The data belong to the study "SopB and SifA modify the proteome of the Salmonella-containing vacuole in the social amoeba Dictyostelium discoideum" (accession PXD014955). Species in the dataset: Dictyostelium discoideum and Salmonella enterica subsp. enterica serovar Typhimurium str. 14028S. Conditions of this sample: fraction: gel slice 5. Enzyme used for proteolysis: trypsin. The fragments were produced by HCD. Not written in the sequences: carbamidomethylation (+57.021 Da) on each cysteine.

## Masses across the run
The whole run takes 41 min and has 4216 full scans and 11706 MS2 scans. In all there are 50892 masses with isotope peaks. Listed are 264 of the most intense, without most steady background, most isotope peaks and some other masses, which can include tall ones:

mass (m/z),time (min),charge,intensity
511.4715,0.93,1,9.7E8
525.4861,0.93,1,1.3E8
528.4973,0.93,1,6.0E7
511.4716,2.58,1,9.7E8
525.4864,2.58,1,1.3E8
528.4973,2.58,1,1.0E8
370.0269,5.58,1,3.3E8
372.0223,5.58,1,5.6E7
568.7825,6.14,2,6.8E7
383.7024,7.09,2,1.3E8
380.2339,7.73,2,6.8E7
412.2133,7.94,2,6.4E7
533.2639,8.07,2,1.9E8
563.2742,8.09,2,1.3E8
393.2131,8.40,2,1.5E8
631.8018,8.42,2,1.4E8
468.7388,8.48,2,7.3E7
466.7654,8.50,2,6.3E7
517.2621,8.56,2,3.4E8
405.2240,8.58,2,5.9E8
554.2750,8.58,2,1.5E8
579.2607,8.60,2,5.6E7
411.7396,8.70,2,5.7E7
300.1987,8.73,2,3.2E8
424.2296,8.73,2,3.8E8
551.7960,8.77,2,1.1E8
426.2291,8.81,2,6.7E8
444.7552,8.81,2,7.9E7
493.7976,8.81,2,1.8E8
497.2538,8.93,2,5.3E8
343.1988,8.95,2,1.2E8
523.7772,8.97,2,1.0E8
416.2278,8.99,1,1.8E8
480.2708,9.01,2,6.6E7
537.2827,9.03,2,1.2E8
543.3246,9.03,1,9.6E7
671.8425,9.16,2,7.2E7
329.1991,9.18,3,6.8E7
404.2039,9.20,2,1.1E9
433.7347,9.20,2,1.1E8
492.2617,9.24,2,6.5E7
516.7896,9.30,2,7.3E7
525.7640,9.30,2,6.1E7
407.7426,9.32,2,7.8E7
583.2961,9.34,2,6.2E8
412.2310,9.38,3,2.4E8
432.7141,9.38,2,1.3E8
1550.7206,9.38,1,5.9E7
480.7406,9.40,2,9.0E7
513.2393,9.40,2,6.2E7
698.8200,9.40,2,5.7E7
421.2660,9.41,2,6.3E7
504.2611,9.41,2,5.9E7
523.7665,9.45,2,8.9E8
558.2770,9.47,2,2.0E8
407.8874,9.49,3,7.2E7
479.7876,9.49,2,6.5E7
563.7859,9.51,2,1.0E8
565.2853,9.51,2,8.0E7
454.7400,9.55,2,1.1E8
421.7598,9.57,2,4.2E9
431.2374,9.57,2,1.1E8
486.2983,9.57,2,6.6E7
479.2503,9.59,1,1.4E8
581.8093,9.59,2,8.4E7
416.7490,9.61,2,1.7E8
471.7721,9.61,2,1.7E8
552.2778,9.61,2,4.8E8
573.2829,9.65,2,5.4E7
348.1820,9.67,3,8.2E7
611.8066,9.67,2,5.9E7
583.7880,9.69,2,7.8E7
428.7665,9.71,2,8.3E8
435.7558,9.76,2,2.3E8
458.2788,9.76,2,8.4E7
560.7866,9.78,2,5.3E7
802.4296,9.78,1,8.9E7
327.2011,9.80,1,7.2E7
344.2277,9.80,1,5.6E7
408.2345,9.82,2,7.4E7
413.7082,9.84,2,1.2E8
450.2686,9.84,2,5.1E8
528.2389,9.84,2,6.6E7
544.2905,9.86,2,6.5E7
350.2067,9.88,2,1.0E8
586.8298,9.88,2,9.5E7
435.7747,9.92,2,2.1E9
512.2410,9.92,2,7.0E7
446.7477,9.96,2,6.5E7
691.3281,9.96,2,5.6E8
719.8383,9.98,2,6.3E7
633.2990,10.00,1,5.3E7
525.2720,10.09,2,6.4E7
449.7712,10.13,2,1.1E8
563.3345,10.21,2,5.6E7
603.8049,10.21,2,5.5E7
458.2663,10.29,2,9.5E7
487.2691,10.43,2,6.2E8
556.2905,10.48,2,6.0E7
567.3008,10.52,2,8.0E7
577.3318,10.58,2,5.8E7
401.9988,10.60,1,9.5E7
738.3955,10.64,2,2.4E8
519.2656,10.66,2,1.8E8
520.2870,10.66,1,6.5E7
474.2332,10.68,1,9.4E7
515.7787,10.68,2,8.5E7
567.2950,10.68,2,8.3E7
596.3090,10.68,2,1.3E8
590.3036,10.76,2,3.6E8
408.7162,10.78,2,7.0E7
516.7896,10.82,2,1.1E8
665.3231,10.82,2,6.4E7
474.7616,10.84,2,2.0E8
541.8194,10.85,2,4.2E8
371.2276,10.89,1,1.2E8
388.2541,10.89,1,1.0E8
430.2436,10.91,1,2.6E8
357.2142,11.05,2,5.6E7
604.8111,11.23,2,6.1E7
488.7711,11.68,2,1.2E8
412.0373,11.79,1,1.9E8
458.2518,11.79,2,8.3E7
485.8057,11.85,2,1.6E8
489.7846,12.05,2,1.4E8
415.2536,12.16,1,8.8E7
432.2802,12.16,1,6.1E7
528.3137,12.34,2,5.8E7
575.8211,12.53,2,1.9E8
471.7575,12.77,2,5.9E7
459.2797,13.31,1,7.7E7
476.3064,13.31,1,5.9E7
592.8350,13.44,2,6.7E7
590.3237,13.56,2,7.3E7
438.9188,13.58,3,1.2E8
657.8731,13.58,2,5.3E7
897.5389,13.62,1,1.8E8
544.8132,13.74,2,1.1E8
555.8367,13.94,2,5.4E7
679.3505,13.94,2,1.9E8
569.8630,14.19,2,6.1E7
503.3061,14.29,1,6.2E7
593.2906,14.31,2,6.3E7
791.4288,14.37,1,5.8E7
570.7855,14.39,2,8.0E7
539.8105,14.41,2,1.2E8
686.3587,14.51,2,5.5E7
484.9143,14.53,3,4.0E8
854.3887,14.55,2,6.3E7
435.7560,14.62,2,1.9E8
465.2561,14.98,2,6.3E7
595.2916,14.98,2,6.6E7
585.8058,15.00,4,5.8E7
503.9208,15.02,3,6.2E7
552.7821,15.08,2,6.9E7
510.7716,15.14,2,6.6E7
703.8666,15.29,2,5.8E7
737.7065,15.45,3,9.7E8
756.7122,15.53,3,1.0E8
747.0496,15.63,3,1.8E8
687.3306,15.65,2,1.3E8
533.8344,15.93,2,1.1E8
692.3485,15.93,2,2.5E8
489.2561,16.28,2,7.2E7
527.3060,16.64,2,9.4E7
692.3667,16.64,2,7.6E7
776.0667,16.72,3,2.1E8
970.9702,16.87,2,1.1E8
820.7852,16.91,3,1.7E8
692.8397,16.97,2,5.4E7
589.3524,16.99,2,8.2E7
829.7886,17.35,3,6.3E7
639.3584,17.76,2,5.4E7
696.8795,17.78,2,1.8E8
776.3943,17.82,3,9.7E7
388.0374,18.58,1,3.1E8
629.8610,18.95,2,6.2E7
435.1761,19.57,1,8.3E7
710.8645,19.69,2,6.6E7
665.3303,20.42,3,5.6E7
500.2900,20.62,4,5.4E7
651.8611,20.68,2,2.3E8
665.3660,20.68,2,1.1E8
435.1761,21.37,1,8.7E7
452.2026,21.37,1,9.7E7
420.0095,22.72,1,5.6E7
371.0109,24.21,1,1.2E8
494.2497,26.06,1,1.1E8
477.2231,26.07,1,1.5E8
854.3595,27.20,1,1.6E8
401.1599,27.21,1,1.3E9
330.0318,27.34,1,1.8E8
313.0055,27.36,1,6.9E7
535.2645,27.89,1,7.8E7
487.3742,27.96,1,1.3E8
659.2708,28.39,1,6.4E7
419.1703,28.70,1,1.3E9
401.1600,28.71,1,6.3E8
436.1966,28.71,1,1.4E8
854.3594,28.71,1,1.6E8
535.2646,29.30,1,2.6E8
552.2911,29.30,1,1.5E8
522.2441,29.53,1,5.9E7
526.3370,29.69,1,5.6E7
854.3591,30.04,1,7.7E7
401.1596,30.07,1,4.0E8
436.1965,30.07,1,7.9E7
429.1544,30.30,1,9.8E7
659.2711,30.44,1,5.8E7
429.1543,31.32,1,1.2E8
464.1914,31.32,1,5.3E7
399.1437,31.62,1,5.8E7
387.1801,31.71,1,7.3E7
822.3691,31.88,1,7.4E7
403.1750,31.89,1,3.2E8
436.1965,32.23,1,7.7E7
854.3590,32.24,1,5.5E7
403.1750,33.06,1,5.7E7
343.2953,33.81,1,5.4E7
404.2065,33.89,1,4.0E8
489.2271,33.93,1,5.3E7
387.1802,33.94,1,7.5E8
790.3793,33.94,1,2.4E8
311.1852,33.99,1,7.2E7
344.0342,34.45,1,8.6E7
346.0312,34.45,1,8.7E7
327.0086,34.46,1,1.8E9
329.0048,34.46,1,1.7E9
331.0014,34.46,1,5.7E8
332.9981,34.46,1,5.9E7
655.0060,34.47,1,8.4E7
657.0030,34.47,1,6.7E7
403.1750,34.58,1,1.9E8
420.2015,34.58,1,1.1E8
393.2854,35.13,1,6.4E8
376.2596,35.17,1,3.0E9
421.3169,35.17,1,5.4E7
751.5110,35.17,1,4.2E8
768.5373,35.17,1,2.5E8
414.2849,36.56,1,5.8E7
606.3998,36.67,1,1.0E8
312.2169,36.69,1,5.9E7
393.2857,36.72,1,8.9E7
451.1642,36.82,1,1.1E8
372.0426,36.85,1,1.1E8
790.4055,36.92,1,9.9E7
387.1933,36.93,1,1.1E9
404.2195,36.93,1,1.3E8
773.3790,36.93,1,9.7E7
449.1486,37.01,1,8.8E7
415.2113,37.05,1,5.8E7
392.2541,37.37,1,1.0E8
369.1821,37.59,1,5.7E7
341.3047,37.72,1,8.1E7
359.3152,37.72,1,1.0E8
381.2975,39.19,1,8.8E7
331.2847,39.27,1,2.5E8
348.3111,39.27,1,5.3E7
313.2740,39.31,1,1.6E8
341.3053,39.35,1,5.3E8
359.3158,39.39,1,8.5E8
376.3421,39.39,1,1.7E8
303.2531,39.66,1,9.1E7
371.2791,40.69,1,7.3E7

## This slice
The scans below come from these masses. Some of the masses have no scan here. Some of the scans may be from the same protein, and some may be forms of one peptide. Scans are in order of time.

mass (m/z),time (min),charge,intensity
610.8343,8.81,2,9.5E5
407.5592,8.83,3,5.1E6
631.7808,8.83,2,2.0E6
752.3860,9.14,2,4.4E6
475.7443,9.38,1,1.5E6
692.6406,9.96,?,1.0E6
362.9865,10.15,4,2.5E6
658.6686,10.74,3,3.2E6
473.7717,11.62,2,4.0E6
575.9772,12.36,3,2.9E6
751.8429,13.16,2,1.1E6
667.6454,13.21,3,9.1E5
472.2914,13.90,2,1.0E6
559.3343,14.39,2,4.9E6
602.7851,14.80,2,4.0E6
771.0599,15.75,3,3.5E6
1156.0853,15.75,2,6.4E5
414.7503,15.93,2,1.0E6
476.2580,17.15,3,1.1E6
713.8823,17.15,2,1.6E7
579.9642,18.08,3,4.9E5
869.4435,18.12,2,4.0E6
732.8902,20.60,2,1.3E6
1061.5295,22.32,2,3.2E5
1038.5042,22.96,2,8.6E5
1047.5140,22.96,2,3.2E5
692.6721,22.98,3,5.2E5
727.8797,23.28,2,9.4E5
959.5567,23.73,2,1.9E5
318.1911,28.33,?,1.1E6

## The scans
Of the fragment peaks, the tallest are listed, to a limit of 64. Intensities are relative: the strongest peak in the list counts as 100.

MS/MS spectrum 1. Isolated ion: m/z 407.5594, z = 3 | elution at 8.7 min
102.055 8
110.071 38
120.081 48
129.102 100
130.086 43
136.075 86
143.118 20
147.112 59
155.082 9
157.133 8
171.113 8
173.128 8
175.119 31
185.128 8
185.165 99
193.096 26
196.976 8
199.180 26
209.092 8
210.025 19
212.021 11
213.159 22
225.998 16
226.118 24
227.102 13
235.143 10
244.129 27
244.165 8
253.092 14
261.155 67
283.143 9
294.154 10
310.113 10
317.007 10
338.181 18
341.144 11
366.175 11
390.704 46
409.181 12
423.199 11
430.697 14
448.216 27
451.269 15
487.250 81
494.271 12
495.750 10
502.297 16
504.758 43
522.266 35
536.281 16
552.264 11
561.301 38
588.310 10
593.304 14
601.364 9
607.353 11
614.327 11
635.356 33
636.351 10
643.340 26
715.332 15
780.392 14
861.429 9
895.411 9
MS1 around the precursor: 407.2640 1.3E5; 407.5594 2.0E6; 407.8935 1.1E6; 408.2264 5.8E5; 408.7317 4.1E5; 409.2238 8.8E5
Ranking: {"VLLDHGVPENK": 0.99}
Annotated peaks:
- immonium E, 102.055
- immonium H, 110.071
- y1-H2O, 129.102
- y1-NH3, 130.086
- y1, 147.112
- a2, 185.165
- int. PE-H2O, 209.092
- b2, 213.159
- int. PE, 227.102
- y4^2, 244.129
- int. DH, 253.092
- y2, 261.155
- int. HGV, 294.154
- int. DHG, 310.113
- int. PEN, 341.144
- int. LDH, 366.175
- y7^2, 390.704
- int. DHGV, 409.181
- int. LDHG, 423.199
- y8^2, 448.216
- y4, 487.250
- y9-H2O^2, 495.750
- y9^2, 504.758
- y10^2, 561.301
- a6, 607.353
- b6, 635.356
- y6, 643.340
- y7, 780.392

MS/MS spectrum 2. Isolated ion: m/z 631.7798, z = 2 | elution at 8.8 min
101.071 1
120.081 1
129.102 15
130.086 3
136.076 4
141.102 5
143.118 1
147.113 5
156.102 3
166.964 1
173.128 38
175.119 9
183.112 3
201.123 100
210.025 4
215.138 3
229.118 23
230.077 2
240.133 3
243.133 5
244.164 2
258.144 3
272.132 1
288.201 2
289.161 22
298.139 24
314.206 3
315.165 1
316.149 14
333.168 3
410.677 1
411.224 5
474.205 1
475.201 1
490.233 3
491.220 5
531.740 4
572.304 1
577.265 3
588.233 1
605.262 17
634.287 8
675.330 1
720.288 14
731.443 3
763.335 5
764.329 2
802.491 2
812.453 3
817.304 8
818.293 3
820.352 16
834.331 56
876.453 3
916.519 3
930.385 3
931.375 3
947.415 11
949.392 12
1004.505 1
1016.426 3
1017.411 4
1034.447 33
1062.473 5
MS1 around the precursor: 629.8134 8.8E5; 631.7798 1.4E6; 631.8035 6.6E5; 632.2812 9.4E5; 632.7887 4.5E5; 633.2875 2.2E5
Ranking: {"DISINDNSDNR": 0.90}
Annotated peaks:
- y1, 175.119
- a2, 201.123
- b2, 229.118
- int. ND, 230.077
- y2-NH3, 272.132
- y2, 289.161
- b3-H2O, 298.139
- int. SIN, 315.165
- b3, 316.149
- b4-H2O, 411.224
- y4, 491.220
- y5-NH3, 588.233
- y5, 605.262
- y6, 720.288
- y7-NH3, 817.304
- y7, 834.331
- y8-NH3, 930.385
- y8, 947.415
- y9-NH3, 1017.411
- y9, 1034.447
Looks chimeric with: SLLEGEGSSGGGGR [z=2] - b3 314.206, y6 490.233, y7 577.265, y8 634.287, y9 763.335, y10 820.352, y11 949.392, y12 1062.473

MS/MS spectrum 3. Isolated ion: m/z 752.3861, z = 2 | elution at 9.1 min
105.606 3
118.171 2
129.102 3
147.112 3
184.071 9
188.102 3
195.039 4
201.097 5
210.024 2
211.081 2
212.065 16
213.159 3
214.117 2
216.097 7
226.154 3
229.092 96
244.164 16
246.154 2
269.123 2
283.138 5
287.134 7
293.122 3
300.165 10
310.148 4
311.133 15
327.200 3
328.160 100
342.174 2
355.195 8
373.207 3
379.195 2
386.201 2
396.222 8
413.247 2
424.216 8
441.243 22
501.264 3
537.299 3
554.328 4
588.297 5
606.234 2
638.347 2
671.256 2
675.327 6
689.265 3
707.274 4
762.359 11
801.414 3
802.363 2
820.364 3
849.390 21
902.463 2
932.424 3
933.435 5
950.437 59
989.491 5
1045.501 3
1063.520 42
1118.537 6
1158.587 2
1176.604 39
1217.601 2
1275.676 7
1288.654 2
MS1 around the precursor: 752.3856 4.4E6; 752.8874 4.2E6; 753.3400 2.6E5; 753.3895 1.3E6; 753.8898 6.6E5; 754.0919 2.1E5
Ranking: {"NNVLITSSSSQEPK": 0.99}
Annotated peaks:
- y1-H2O, 129.102
- y1, 147.112
- int. SQ-CO, 188.102
- a2, 201.097
- b2-H2O, 211.081
- b2-NH3, 212.065
- int. VL, 213.159
- int. NV, 214.117
- int. SQ, 216.097
- y2-H2O, 226.154
- b2, 229.092
- y2, 244.164
- a3, 300.165
- b3-H2O, 310.148
- b3-NH3, 311.133
- int. NVL, 327.200
- b3, 328.160
- y3-H2O, 355.195
- y3, 373.207
- a4, 413.247
- b4-NH3, 424.216
- b4, 441.243
- y4, 501.264
- b5-NH3, 537.299
- b5, 554.328
- y5, 588.297
- y6, 675.327
- y7, 762.359
- y8, 849.390
- y9-H2O, 932.424
- y9, 950.437
- y10-H2O, 1045.501
- y10, 1063.520
- y11-H2O, 1158.587
- y11, 1176.604
- y12, 1275.676

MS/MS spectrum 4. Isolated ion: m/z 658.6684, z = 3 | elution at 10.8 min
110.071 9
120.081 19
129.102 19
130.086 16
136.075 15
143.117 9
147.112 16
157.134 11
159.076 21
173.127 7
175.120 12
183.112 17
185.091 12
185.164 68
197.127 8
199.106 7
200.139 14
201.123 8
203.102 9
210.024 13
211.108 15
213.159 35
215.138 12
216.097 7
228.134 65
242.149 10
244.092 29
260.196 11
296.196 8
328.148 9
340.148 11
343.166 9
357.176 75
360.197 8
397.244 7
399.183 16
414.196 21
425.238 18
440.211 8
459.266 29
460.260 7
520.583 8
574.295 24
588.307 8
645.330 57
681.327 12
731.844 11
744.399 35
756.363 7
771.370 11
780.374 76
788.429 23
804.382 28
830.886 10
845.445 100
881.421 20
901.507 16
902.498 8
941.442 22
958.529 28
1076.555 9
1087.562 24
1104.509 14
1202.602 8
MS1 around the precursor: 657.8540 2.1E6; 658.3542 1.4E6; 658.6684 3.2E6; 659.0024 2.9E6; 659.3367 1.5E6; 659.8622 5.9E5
Ranking: {"IVTTPTGSLYHGEELNSR": 0.99}
Annotated peaks:
- immonium H, 110.071
- immonium Y, 136.075
- y1, 175.120
- a2, 185.164
- b2, 213.159
- b3-H2O, 296.196
- int. ELN, 357.176
- b4-H2O, 397.244
- y12^2, 681.327
- y13^2, 731.844
- y14-H2O^2, 771.370
- y14^2, 780.374
- y7, 804.382
- y15^2, 830.886
- y16^2, 881.421
- y8, 941.442
- y9, 1104.509

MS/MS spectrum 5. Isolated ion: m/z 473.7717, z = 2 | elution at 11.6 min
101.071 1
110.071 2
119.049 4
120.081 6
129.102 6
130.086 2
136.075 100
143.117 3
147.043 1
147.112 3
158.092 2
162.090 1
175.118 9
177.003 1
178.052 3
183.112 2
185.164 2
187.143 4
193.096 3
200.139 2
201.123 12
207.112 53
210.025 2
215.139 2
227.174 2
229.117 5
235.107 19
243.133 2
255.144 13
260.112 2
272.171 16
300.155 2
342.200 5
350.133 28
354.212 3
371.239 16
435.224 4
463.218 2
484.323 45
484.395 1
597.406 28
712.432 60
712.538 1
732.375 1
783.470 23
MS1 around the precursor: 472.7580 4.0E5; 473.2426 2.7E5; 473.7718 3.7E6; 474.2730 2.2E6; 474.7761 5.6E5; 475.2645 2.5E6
Ranking: {"YADIIVPR": 0.99}
Annotated peaks:
- immonium Y, 136.075
- y1-NH3, 158.092
- y1, 175.118
- int. DI-CO, 201.123
- a2, 207.112
- int. II, 227.174
- int. DI, 229.117
- b2, 235.107
- y2-NH3, 255.144
- y2, 272.171
- int. ADI, 300.155
- int. DII, 342.200
- b3, 350.133
- y3-NH3, 354.212
- y3, 371.239
- a4, 435.224
- b4, 463.218
- y4, 484.323
- y5, 597.406
- y6, 712.432
- y7, 783.470

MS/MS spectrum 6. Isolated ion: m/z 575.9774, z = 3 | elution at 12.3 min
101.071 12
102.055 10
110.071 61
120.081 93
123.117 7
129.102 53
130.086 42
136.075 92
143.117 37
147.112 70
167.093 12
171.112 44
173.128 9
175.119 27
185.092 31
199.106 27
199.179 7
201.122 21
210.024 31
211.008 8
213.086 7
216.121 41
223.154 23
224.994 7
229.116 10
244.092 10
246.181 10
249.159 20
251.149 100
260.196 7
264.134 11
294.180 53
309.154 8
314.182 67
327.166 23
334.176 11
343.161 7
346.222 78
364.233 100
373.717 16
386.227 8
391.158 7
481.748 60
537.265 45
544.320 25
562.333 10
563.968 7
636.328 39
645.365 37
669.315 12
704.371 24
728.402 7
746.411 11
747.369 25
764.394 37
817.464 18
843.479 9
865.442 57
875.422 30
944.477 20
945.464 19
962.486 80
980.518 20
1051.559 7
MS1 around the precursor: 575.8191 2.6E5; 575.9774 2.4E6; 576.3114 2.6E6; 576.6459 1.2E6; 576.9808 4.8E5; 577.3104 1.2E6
Ranking: {"HLLPTTTPTQVNEFK": 0.99}
Annotated peaks:
- immonium Q, 101.071
- immonium E, 102.055
- immonium H, 110.071
- immonium F, 120.081
- y1-H2O, 129.102
- y1-NH3, 130.086
- y1, 147.112
- int. PT-CO, 171.112
- int. PT, 199.106
- a2, 223.154
- int. NE, 244.092
- b2, 251.149
- y2, 294.180
- int. PTQ-H2O, 309.154
- int. PTQ, 327.166
- int. VNE, 343.161
- b3-H2O, 346.222
- b3, 364.233
- int. NEF, 391.158
- y8^2, 481.748
- y4, 537.265
- b5-H2O, 544.320
- b5, 562.333
- y5, 636.328
- b6-H2O, 645.365
- int. PTQVNE, 669.315
- b7-H2O, 746.411
- y6-NH3, 747.369
- y6, 764.394
- y7, 865.442
- y8-H2O, 944.477
- y8-NH3, 945.464
- y8, 962.486

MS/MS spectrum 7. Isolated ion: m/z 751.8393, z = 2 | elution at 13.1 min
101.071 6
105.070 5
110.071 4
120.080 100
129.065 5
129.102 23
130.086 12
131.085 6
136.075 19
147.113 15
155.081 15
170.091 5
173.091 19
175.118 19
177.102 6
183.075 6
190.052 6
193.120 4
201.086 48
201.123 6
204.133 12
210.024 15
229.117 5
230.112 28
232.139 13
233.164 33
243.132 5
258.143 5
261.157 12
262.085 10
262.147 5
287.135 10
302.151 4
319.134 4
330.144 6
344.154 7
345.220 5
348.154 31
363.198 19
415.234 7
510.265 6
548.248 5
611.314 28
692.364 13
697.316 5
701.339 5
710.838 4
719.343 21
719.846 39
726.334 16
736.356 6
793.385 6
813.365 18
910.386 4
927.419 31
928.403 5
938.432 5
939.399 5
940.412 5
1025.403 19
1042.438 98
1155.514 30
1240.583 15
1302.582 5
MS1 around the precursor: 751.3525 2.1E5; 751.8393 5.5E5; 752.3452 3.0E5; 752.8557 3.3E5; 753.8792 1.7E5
Ranking: {"EAFIDNSDTFTSR": 0.99}
Annotated peaks:
- immonium F, 120.080
- a2, 173.091
- y1, 175.118
- b2-H2O, 183.075
- b2, 201.086
- int. ID-CO, 201.123
- int. ID, 229.117
- int. FI-CO, 233.164
- int. FI, 261.157
- y2, 262.147
- b3-H2O, 330.144
- b3, 348.154
- y3, 363.198
- y4, 510.265
- y5, 611.314
- y6, 726.334
- y7, 813.365
- y8-NH3, 910.386
- y8, 927.419
- y9-NH3, 1025.403
- y9, 1042.438
- y10, 1155.514
- y11, 1302.582

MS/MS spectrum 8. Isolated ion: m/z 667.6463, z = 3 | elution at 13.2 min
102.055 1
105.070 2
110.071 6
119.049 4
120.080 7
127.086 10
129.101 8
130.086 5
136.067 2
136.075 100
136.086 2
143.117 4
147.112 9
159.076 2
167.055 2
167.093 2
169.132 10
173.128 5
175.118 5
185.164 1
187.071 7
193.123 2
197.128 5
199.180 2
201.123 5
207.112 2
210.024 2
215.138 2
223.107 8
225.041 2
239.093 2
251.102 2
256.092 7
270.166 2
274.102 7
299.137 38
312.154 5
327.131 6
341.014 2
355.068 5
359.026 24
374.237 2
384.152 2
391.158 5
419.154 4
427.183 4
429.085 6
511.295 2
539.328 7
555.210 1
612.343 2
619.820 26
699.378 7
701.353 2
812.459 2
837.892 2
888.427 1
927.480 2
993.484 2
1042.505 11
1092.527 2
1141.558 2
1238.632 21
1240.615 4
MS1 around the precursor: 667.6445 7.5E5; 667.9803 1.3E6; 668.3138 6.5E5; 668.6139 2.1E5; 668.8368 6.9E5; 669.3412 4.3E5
Ranking: {"YYGESYPVDDLSTHNLK": 0.99}
Annotated peaks:
- immonium E, 102.055
- immonium H, 110.071
- y1-H2O, 129.101
- y1-NH3, 130.086
- immonium Y, 136.075
- y1, 147.112
- int. GE-CO, 159.076
- int. PV-CO, 169.132
- int. LS-CO, 173.128
- int. GE, 187.071
- int. PV, 197.128
- int. LS, 201.123
- int. SY-CO, 223.107
- int. SY, 251.102
- int. GES-H2O, 256.092
- int. GES, 274.102
- a2, 299.137
- int. PVD, 312.154
- b2, 327.131
- y3, 374.237
- b3, 384.152
- int. PVDD, 427.183
- y4, 511.295
- y5, 612.343
- y11^2, 619.820
- y6, 699.378
- y12^2, 701.353
- y7, 812.459
- y15^2, 837.892
- y8, 927.480
- y9, 1042.505
- y10, 1141.558
- y11, 1238.632

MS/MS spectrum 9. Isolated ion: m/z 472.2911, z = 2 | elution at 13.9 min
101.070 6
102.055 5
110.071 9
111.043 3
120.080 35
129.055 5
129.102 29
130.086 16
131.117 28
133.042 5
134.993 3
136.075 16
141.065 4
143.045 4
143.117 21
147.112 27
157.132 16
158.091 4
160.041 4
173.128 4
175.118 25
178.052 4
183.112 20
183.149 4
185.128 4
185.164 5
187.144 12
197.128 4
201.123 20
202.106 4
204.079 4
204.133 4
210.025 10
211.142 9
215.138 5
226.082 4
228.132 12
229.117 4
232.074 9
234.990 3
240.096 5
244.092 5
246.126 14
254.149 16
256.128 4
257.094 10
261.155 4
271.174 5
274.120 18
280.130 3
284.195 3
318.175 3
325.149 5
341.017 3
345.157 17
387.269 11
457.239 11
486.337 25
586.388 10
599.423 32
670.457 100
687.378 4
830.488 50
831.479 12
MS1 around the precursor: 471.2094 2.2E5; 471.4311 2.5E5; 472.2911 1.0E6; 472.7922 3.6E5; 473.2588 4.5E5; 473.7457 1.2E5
Ranking: {"ICALVVLR": 0.99}
Annotated peaks:
- immonium C(cam), 133.042
- y1-NH3, 158.091
- y1, 175.118
- a2, 246.126
- y2-NH3, 271.174
- b2, 274.120
- int. ALV, 284.195
- b3, 345.157
- y3, 387.269
- y4, 486.337
- y5, 599.423
- y6, 670.457
- y7, 830.488

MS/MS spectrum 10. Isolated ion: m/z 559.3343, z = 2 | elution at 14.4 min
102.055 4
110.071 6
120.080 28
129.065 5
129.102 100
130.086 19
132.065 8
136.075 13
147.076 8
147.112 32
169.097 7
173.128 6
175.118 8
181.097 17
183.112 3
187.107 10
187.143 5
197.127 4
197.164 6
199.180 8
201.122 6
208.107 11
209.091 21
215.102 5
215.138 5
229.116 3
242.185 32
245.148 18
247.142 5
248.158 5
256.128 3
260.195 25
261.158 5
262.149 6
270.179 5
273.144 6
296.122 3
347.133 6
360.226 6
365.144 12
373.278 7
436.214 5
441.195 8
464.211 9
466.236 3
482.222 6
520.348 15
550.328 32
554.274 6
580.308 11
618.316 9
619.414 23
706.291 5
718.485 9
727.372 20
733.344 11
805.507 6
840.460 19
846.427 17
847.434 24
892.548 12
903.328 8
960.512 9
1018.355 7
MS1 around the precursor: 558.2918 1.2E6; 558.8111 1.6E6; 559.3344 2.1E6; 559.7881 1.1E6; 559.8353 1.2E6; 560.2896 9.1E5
Ranking: {"QPSSVVFIIK": 0.99}
Annotated peaks:
- immonium F, 120.080
- y1-H2O, 129.102
- y1-NH3, 130.086
- y1, 147.112
- b2-H2O, 208.107
- b2-NH3, 209.091
- y2-H2O, 242.185
- y2, 260.195
- b3-NH3, 296.122
- int. VFI, 360.226
- y3, 373.278
- b5-NH3, 482.222
- y4, 520.348
- parent-H2O^2, 550.328
- b6-H2O, 580.308
- y5, 619.414
- y6, 718.485
- b7-H2O, 727.372
- y7, 805.507
- b8-H2O, 840.460
- y8, 892.548

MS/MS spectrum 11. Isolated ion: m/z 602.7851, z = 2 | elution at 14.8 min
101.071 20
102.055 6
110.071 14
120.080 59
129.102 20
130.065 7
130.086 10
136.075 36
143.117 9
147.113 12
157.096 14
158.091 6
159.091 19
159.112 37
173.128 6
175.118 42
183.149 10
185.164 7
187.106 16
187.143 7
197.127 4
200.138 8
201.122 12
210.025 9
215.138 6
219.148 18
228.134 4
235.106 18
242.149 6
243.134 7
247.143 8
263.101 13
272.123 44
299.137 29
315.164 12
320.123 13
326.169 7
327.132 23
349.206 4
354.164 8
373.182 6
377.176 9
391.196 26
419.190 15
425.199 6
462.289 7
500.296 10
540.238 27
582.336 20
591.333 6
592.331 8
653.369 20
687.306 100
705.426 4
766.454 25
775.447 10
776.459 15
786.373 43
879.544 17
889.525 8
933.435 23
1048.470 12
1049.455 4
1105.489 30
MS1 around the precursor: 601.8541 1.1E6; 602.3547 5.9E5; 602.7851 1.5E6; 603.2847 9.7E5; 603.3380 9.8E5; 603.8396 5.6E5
Ranking: {"VGDFVFYSDR": 0.99}
Annotated peaks:
- immonium F, 120.080
- a2, 129.102
- immonium Y, 136.075
- b2, 157.096
- y1-NH3, 158.091
- y1, 175.118
- int. FV-CO, 219.148
- int. DF-CO, 235.106
- int. FV, 247.143
- int. DF, 263.101
- b3, 272.123
- int. GDF, 320.123
- y3, 377.176
- a4, 391.196
- b4, 419.190
- y4, 540.238
- y5, 687.306
- y6, 786.373
- y7, 933.435
- y8, 1048.470
- y9, 1105.489

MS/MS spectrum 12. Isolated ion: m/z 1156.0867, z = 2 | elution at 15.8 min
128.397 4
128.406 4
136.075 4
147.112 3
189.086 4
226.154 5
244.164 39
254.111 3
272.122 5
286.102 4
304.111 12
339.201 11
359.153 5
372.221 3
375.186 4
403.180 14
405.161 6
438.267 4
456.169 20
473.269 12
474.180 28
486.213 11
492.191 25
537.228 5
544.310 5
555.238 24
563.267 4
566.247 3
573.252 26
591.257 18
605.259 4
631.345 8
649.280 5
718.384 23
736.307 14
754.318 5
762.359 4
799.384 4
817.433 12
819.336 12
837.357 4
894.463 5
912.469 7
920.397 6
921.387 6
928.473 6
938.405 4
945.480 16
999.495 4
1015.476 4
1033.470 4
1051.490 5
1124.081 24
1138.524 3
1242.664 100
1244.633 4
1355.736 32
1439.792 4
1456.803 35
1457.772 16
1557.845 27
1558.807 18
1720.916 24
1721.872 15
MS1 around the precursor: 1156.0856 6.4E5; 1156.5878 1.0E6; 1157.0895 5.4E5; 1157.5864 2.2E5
Ranking: {"STTSDVYTTLSPIQVSSATQPK": 0.99}
Annotated peaks:
- immonium Y, 136.075
- y1, 147.112
- b2, 189.086
- y2-H2O, 226.154
- y2, 244.164
- b3-H2O, 272.122
- int. TSD-H2O, 286.102
- int. TSD, 304.111
- int. PIQ, 339.201
- b4-H2O, 359.153
- y3, 372.221
- int. TSDV, 403.180
- int. TTSD, 405.161
- int. PIQV, 438.267
- y4, 473.269
- b5-H2O, 474.180
- b5, 492.191
- y5, 544.310
- a6, 563.267
- b6-H2O, 573.252
- b6, 591.257
- y6, 631.345
- y7, 718.384
- b7-H2O, 736.307
- b7, 754.318
- y8, 817.433
- b8-H2O, 837.357
- y9-NH3, 928.473
- b9-H2O, 938.405
- b10-H2O, 1051.490
- b11-H2O, 1138.524
- y12, 1242.664
- y13, 1355.736
- y14-NH3, 1439.792
- y14, 1456.803
- y15, 1557.845
- y16, 1720.916

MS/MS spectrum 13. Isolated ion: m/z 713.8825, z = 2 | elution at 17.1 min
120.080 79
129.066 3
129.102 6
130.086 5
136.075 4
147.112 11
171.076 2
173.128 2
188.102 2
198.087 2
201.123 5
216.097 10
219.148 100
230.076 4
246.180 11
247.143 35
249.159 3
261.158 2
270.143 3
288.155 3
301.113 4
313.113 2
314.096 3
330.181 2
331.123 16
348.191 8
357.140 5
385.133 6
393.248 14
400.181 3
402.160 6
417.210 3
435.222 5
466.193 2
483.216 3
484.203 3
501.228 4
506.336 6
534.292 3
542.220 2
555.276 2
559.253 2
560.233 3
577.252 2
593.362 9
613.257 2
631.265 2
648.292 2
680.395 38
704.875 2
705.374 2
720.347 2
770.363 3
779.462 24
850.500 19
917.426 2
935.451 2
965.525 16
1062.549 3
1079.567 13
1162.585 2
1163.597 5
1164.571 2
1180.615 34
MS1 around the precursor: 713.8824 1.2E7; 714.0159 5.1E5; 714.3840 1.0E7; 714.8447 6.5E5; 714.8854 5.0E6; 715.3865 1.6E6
Ranking: {"FVTNDAVSSLFVK": 0.99}
Annotated peaks:
- immonium F, 120.080
- y1-H2O, 129.102
- y1-NH3, 130.086
- y1, 147.112
- int. VT-CO, 173.128
- int. TN-CO, 188.102
- int. TN-H2O, 198.087
- int. VT, 201.123
- int. TN, 216.097
- a2, 219.148
- int. ND, 230.076
- y2, 246.180
- b2, 247.143
- int. LF, 261.158
- int. SSL-H2O, 270.143
- int. SSL, 288.155
- int. NDA, 301.113
- int. TND-H2O, 313.113
- b3-H2O, 330.181
- int. TND, 331.123
- b3, 348.191
- y3, 393.248
- int. NDAV, 400.181
- int. TNDA, 402.160
- int. SSLF, 435.222
- y4, 506.336
- b5-H2O, 559.253
- b5-NH3, 560.233
- y5, 593.362
- b6-NH3, 631.265
- b6, 648.292
- y6, 680.395
- parent-H2O^2, 704.875
- parent-H2O^2 iso1, 705.374
- y7, 779.462
- y8, 850.500
- y9, 965.525
- y10-NH3, 1062.549
- y10, 1079.567
- y11-NH3, 1163.597
- y11, 1180.615

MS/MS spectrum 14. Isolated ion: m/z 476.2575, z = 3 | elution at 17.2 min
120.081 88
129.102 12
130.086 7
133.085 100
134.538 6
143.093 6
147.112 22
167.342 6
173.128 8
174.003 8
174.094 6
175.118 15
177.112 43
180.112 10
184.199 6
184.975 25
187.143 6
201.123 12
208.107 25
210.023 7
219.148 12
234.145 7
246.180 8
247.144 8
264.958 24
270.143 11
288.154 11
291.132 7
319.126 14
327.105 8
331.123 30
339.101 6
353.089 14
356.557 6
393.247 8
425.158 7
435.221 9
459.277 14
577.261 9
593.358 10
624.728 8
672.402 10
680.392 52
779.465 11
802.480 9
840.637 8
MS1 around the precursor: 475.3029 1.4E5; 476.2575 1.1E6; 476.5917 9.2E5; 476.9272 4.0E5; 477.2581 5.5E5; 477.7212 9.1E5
Same neutral mass as scan 13, at another charge and at about the same time. The peaks in common include scan 13's b2, y1, y2, y3, y5, y6 and y7.
Ranking: {"FVTNDAVSSLFVK": 0.99}
Annotated peaks:
- immonium F, 120.081
- y1-H2O, 129.102
- y1-NH3, 130.086
- y1, 147.112
- a2, 219.148
- y2, 246.180
- b2, 247.144
- int. SSL-H2O, 270.143
- int. SSL, 288.154
- int. TND, 331.123
- y3, 393.247
- int. SSLF, 435.221
- b5, 577.261
- y5, 593.358
- y6, 680.392
- y7, 779.465

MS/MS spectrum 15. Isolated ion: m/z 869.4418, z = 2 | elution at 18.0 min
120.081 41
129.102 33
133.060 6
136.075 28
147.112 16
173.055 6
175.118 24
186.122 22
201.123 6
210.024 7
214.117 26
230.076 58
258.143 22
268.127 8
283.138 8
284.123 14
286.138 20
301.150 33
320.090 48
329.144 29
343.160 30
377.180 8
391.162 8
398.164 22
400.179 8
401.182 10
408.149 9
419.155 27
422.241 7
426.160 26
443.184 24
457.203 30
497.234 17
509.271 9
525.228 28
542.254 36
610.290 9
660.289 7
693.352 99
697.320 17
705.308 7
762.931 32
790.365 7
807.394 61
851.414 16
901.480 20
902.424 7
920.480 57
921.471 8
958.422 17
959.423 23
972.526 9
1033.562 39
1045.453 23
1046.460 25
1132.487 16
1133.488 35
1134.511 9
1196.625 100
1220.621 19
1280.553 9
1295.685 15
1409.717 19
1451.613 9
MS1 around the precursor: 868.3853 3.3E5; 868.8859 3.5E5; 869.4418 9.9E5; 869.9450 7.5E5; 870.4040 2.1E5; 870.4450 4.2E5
Ranking: {"DGGVNVYIINPSSFQK": 0.99}
Annotated peaks:
- immonium F, 120.081
- y1-H2O, 129.102
- immonium Y, 136.075
- y1, 147.112
- b2, 173.055
- int. VN-CO, 186.122
- int. VN, 214.117
- b3, 230.076
- y2-NH3, 258.143
- a4, 301.150
- b4, 329.144
- int. NVY, 377.180
- y3, 422.241
- b5-NH3, 426.160
- b5, 443.184
- y4, 509.271
- b6-NH3, 525.228
- b6, 542.254
- y6, 693.352
- b7, 705.308
- y7-NH3, 790.365
- y7, 807.394
- y8, 920.480
- y9, 1033.562
- y10, 1196.625
- y11, 1295.685
- y12, 1409.717

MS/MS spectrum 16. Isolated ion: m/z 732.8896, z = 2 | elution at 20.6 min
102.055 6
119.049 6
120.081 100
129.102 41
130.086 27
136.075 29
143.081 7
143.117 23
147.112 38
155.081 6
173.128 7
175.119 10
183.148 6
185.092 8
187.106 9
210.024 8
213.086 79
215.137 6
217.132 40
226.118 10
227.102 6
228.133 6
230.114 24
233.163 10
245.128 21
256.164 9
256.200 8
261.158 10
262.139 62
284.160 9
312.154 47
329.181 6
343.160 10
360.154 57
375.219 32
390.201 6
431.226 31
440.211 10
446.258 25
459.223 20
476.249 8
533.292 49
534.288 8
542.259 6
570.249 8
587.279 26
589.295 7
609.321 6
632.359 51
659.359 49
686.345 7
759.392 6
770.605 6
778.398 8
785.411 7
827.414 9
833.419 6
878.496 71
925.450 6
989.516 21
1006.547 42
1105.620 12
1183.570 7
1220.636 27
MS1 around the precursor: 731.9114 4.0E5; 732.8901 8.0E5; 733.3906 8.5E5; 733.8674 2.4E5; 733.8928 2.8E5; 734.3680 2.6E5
Ranking: {"FPDVQFVVSAIDK": 0.99}
Annotated peaks:
- immonium F, 120.081
- y1-H2O, 129.102
- y1-NH3, 130.086
- y1, 147.112
- int. PD-CO, 185.092
- int. VS, 187.106
- int. PD, 213.086
- a2, 217.132
- int. VQ, 228.133
- b2, 245.128
- y2, 262.139
- int. PDV, 312.154
- int. DVQ, 343.160
- b3, 360.154
- y3, 375.219
- a4, 431.226
- int. PDVQ, 440.211
- y4, 446.258
- b4, 459.223
- y5, 533.292
- b5-NH3, 570.249
- b5, 587.279
- y6, 632.359
- y12^2, 659.359
- int. PDVQFV, 686.345
- b7, 833.419
- y8, 878.496
- y9-NH3, 989.516
- y9, 1006.547
- y10, 1105.620
- y11, 1220.636

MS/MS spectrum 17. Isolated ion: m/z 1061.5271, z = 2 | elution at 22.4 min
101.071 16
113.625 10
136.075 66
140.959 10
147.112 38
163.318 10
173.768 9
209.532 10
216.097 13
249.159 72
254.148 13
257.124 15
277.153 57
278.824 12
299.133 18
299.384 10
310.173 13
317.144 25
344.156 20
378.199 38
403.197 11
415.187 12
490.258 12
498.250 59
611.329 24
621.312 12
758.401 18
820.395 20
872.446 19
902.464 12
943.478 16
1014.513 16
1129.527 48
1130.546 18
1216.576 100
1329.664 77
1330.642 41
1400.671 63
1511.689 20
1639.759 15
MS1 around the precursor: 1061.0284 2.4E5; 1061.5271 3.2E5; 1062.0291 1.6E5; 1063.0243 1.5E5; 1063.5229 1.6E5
Ranking: {"YLTSQQALSDAANFLSTYK at M+1": 0.98}
Annotated peaks:
- immonium Q, 101.071
- immonium Y, 136.075
- y1, 147.112
- int. SQ, 216.097
- a2, 249.159
- int. QQ, 257.124
- b2, 277.153
- int. TSQ-H2O, 299.133
- y2, 310.173
- int. TSQ, 317.144
- int. SQQ, 344.156
- b3, 378.199
- int. SQQA, 415.187
- y4, 498.250
- y5, 611.329
- y6, 758.401
- y15-NH3^2, 820.395
- y7, 872.446
- y8, 943.478
- y9, 1014.513
- y10, 1129.527
- y11, 1216.576
- y12, 1329.664
- y15-NH3, 1639.759

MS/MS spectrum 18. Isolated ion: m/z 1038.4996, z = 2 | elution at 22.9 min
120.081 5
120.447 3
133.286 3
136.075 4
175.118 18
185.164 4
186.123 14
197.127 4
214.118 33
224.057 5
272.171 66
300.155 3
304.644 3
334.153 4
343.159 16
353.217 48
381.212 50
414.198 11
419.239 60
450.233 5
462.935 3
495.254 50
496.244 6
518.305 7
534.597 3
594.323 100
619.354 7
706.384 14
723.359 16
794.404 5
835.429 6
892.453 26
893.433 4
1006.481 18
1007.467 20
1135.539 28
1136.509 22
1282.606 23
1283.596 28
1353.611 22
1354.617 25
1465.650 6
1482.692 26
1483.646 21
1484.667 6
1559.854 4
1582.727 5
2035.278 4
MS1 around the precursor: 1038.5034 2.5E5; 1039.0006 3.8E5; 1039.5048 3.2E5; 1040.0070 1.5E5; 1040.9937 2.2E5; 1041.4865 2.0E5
Ranking: {"(-17.03)-QGLVNVEAFENGESTVFPR": 0.90}
Annotated peaks:
- immonium F, 120.081
- y1, 175.118
- int. VN-CO, 186.123
- int. VN, 214.118
- y2, 272.171
- int. VEA, 300.155
- int. NVE, 343.159
- a4, 353.217
- b4, 381.212
- int. NVEA, 414.198
- y3, 419.239
- b5, 495.254
- y4, 518.305
- b6, 594.323
- y5, 619.354
- y6, 706.384
- b7, 723.359
- b8, 794.404
- y7, 835.429
- y8, 892.453
- y9, 1006.481
- y10, 1135.539
- y11, 1282.606
- b13-NH3, 1353.611
- b13-NH3 iso1, 1354.617
- y13-NH3, 1465.650
- y13, 1482.692

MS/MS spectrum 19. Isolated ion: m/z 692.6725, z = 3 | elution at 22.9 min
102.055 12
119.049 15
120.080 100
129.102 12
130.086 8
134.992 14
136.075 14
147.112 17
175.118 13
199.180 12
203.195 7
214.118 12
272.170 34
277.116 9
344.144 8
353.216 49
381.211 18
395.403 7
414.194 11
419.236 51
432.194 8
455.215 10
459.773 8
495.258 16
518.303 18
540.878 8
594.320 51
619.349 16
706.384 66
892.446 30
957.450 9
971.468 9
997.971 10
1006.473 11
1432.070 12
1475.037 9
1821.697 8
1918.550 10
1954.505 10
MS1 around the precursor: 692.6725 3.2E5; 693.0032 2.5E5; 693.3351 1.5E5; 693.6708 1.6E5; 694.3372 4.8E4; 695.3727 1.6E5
Same neutral mass as scan 18, at another charge and at about the same time. Recurring here: scan 18's y1, y2, y3, y4, y5, y6, y8 and y9.
Ranking: {"(-17.03)-QGLVNVEAFENGESTVFPR": 0.99}
Annotated peaks:
- immonium E, 102.055
- immonium F, 120.080
- y1, 175.118
- int. VN, 214.118
- y2, 272.170
- int. FE, 277.116
- a4, 353.216
- b4, 381.211
- int. NVEA, 414.194
- y3, 419.236
- b5, 495.258
- y4, 518.303
- b6, 594.320
- y5, 619.349
- y6, 706.384
- y8, 892.446
- y9, 1006.473

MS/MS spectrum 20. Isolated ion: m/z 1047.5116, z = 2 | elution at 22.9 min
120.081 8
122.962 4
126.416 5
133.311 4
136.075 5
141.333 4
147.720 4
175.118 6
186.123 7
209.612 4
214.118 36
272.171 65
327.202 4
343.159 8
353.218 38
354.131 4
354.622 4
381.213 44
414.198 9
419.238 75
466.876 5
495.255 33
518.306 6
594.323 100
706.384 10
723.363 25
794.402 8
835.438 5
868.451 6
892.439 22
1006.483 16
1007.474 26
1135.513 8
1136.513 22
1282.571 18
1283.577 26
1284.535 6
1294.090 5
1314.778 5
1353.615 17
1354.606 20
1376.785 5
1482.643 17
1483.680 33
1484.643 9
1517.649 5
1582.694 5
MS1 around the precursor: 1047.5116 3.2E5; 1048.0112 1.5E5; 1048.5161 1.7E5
Against scan 19, this peptide measures about 18.01 Da heavier. Shared peaks include scan 19's y1, y2, y3, y4, y6 and y8.
Ranking: {"QGLVNVEAFEN(+0.98)GESTVFPR": 0.98}
Annotated peaks:
- immonium F, 120.081
- y1, 175.118
- int. VN-CO, 186.123
- int. VN, 214.118
- y2, 272.171
- int. LVN, 327.202
- int. NVE, 343.159
- b4-NH3, 381.213
- int. NVEA, 414.198
- y3, 419.238
- b5-NH3, 495.255
- y4, 518.306
- b6-NH3, 594.323
- y6, 706.384
- b7-NH3, 723.363
- b8-NH3, 794.402
- y7, 835.438
- y8, 892.439
- y9, 1007.474
- y10, 1136.513
- y11, 1283.577
- y12, 1354.606
- y13, 1483.680

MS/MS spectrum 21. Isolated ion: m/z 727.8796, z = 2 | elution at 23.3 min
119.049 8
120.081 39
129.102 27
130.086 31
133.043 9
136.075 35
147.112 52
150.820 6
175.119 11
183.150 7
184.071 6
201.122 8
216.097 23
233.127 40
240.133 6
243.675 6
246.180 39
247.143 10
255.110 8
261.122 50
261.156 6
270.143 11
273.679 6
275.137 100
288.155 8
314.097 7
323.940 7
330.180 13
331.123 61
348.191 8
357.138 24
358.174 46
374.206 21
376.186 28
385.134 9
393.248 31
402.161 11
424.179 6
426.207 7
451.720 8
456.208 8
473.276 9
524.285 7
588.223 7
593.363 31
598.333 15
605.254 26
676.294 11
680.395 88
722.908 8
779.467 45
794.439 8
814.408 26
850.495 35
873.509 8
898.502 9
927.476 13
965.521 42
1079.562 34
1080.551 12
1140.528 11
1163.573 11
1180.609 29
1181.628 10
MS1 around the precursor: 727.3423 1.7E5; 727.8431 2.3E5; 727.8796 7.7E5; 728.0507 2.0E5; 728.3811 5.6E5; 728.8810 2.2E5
Compared with scan 14, the neutral mass is about 27.99 Da heavier. The peaks in common include scan 14's y1, y2, y3, y5, y6 and y7. Shifted by that mass: that scan's b2 to 275.137, b5 to 605.254.
Ranking: {"(+27.99)-FVTNDAVSSLFVK": 0.75, "another sequence or form": 0.25}
Annotated peaks:
- immonium F, 120.081
- y1-H2O, 129.102
- y1-NH3, 130.086
- y1, 147.112
- int. VT, 201.122
- int. TN, 216.097
- y2, 246.180
- a2, 247.143
- int. LF, 261.156
- int. SSL-H2O, 270.143
- b2, 275.137
- int. SSL, 288.155
- int. TND, 331.123
- a3, 348.191
- b3-H2O, 358.174
- b3, 376.186
- y3, 393.248
- int. TNDA, 402.161
- b5-NH3, 588.223
- y5, 593.363
- b5, 605.254
- b6, 676.294
- y6, 680.395
- y7, 779.467
- y8, 850.495
- y9, 965.521
- y10, 1079.562
- y11, 1180.609

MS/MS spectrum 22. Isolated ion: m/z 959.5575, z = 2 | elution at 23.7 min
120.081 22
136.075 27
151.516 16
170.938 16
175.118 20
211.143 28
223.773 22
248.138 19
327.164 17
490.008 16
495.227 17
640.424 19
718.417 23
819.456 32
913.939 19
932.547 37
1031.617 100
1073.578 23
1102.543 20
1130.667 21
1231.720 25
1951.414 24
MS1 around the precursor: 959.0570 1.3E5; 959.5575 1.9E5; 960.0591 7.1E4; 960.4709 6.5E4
Ranking: {"VSIGSLETVVLTGYPILR at M+1": 0.90}
Annotated peaks:
- immonium Y, 136.075
- y1, 175.118
- int. PI, 211.143
- y6, 718.417
- y7, 819.456
- y8, 932.547
- y9, 1031.617
- y10, 1130.667
- y11, 1231.720

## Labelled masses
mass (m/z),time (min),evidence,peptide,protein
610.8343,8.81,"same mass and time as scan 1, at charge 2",VLLDHGVPENK,udkA
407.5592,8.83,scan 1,VLLDHGVPENK,udkA
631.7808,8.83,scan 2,DISINDNSDNR,Serine protease K12H4.7 (Q54G47)
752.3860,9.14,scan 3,NNVLITSSSSQEPK,phosphoenolpyruvate carboxykinase (ATP) (Q54FH4)
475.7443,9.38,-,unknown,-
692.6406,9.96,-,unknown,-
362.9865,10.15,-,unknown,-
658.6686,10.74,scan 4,IVTTPTGSLYHGEELNSR,udkA
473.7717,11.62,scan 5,YADIIVPR,udkA (or a close relative)
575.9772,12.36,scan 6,HLLPTTTPTQVNEFK,phosphoenolpyruvate carboxykinase (ATP) (Q54FH4)
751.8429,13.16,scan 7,EAFIDNSDTFTSR,cyp513C1
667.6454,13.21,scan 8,YYGESYPVDDLSTHNLK,Serine protease K12H4.7 (Q54G47)
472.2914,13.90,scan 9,ICALVVLR,udkA
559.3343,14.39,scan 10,QPSSVVFIIK,phosphoenolpyruvate carboxykinase (ATP) (Q54FH4)
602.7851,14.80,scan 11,VGDFVFYSDR,udkA
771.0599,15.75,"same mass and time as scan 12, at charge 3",STTSDVYTTLSPIQVSSATQPK,phosphoenolpyruvate carboxykinase (ATP) (Q54FH4)
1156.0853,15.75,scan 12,STTSDVYTTLSPIQVSSATQPK,phosphoenolpyruvate carboxykinase (ATP) (Q54FH4)
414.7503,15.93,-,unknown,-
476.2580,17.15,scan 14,FVTNDAVSSLFVK,phosphoenolpyruvate carboxykinase (ATP) (Q54FH4)
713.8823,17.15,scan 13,FVTNDAVSSLFVK,phosphoenolpyruvate carboxykinase (ATP) (Q54FH4)
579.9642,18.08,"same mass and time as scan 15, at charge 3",DGGVNVYIINPSSFQK,phosphoenolpyruvate carboxykinase (ATP) (Q54FH4)
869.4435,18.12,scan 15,DGGVNVYIINPSSFQK,phosphoenolpyruvate carboxykinase (ATP) (Q54FH4)
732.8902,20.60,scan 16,FPDVQFVVSAIDK,udkA
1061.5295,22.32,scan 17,YLTSQQALSDAANFLSTYK at M+1,Serine protease K12H4.7 (Q54G47)
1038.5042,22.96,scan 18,(-17.03)-QGLVNVEAFENGESTVFPR,phosphoenolpyruvate carboxykinase (ATP) (Q54FH4)
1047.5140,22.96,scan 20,QGLVNVEAFEN(+0.98)GESTVFPR,phosphoenolpyruvate carboxykinase (ATP) (Q54FH4)
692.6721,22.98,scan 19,(-17.03)-QGLVNVEAFENGESTVFPR,phosphoenolpyruvate carboxykinase (ATP) (Q54FH4)
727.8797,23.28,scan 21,(+27.99)-FVTNDAVSSLFVK (uncertain),"phosphoenolpyruvate carboxykinase (ATP) (Q54FH4), if the peptide is right"
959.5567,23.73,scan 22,VSIGSLETVVLTGYPILR at M+1,cyp513C1
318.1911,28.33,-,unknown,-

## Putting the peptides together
- Scans 1, 4, 5, 9, 11 and 16: 6 peptides of Uridine-cytidine kinase A (udkA, Q55EL3). These scans cover residues 243-250, 316-325, 344-369, 434-444 and 464-476 of its 499 residues. 1 of the peptides could also come from a close relative.
- Scans 2, 8 and 17: 3 peptides of Serine protease K12H4.7 (DDB_G0290409, Q54G47). These scans cover residues 122-157 and 328-338 of its 469 residues.
- Scans 3, 6, 10, 12, 13, 14, 15, 18, 19 and 20: 7 peptides of phosphoenolpyruvate carboxykinase (ATP) (DDB_G0290857, Q54FH4). These scans cover residues 48-66, 110-123, 187-214, 373-382, 439-454 and 473-494 of its 519 residues. Scan 21 may belong here too.
- Scans 7 and 22: 2 peptides of Probable cytochrome P450 513C1 (cyp513C1, Q54F47). These scans cover residues 70-100 of its 495 residues.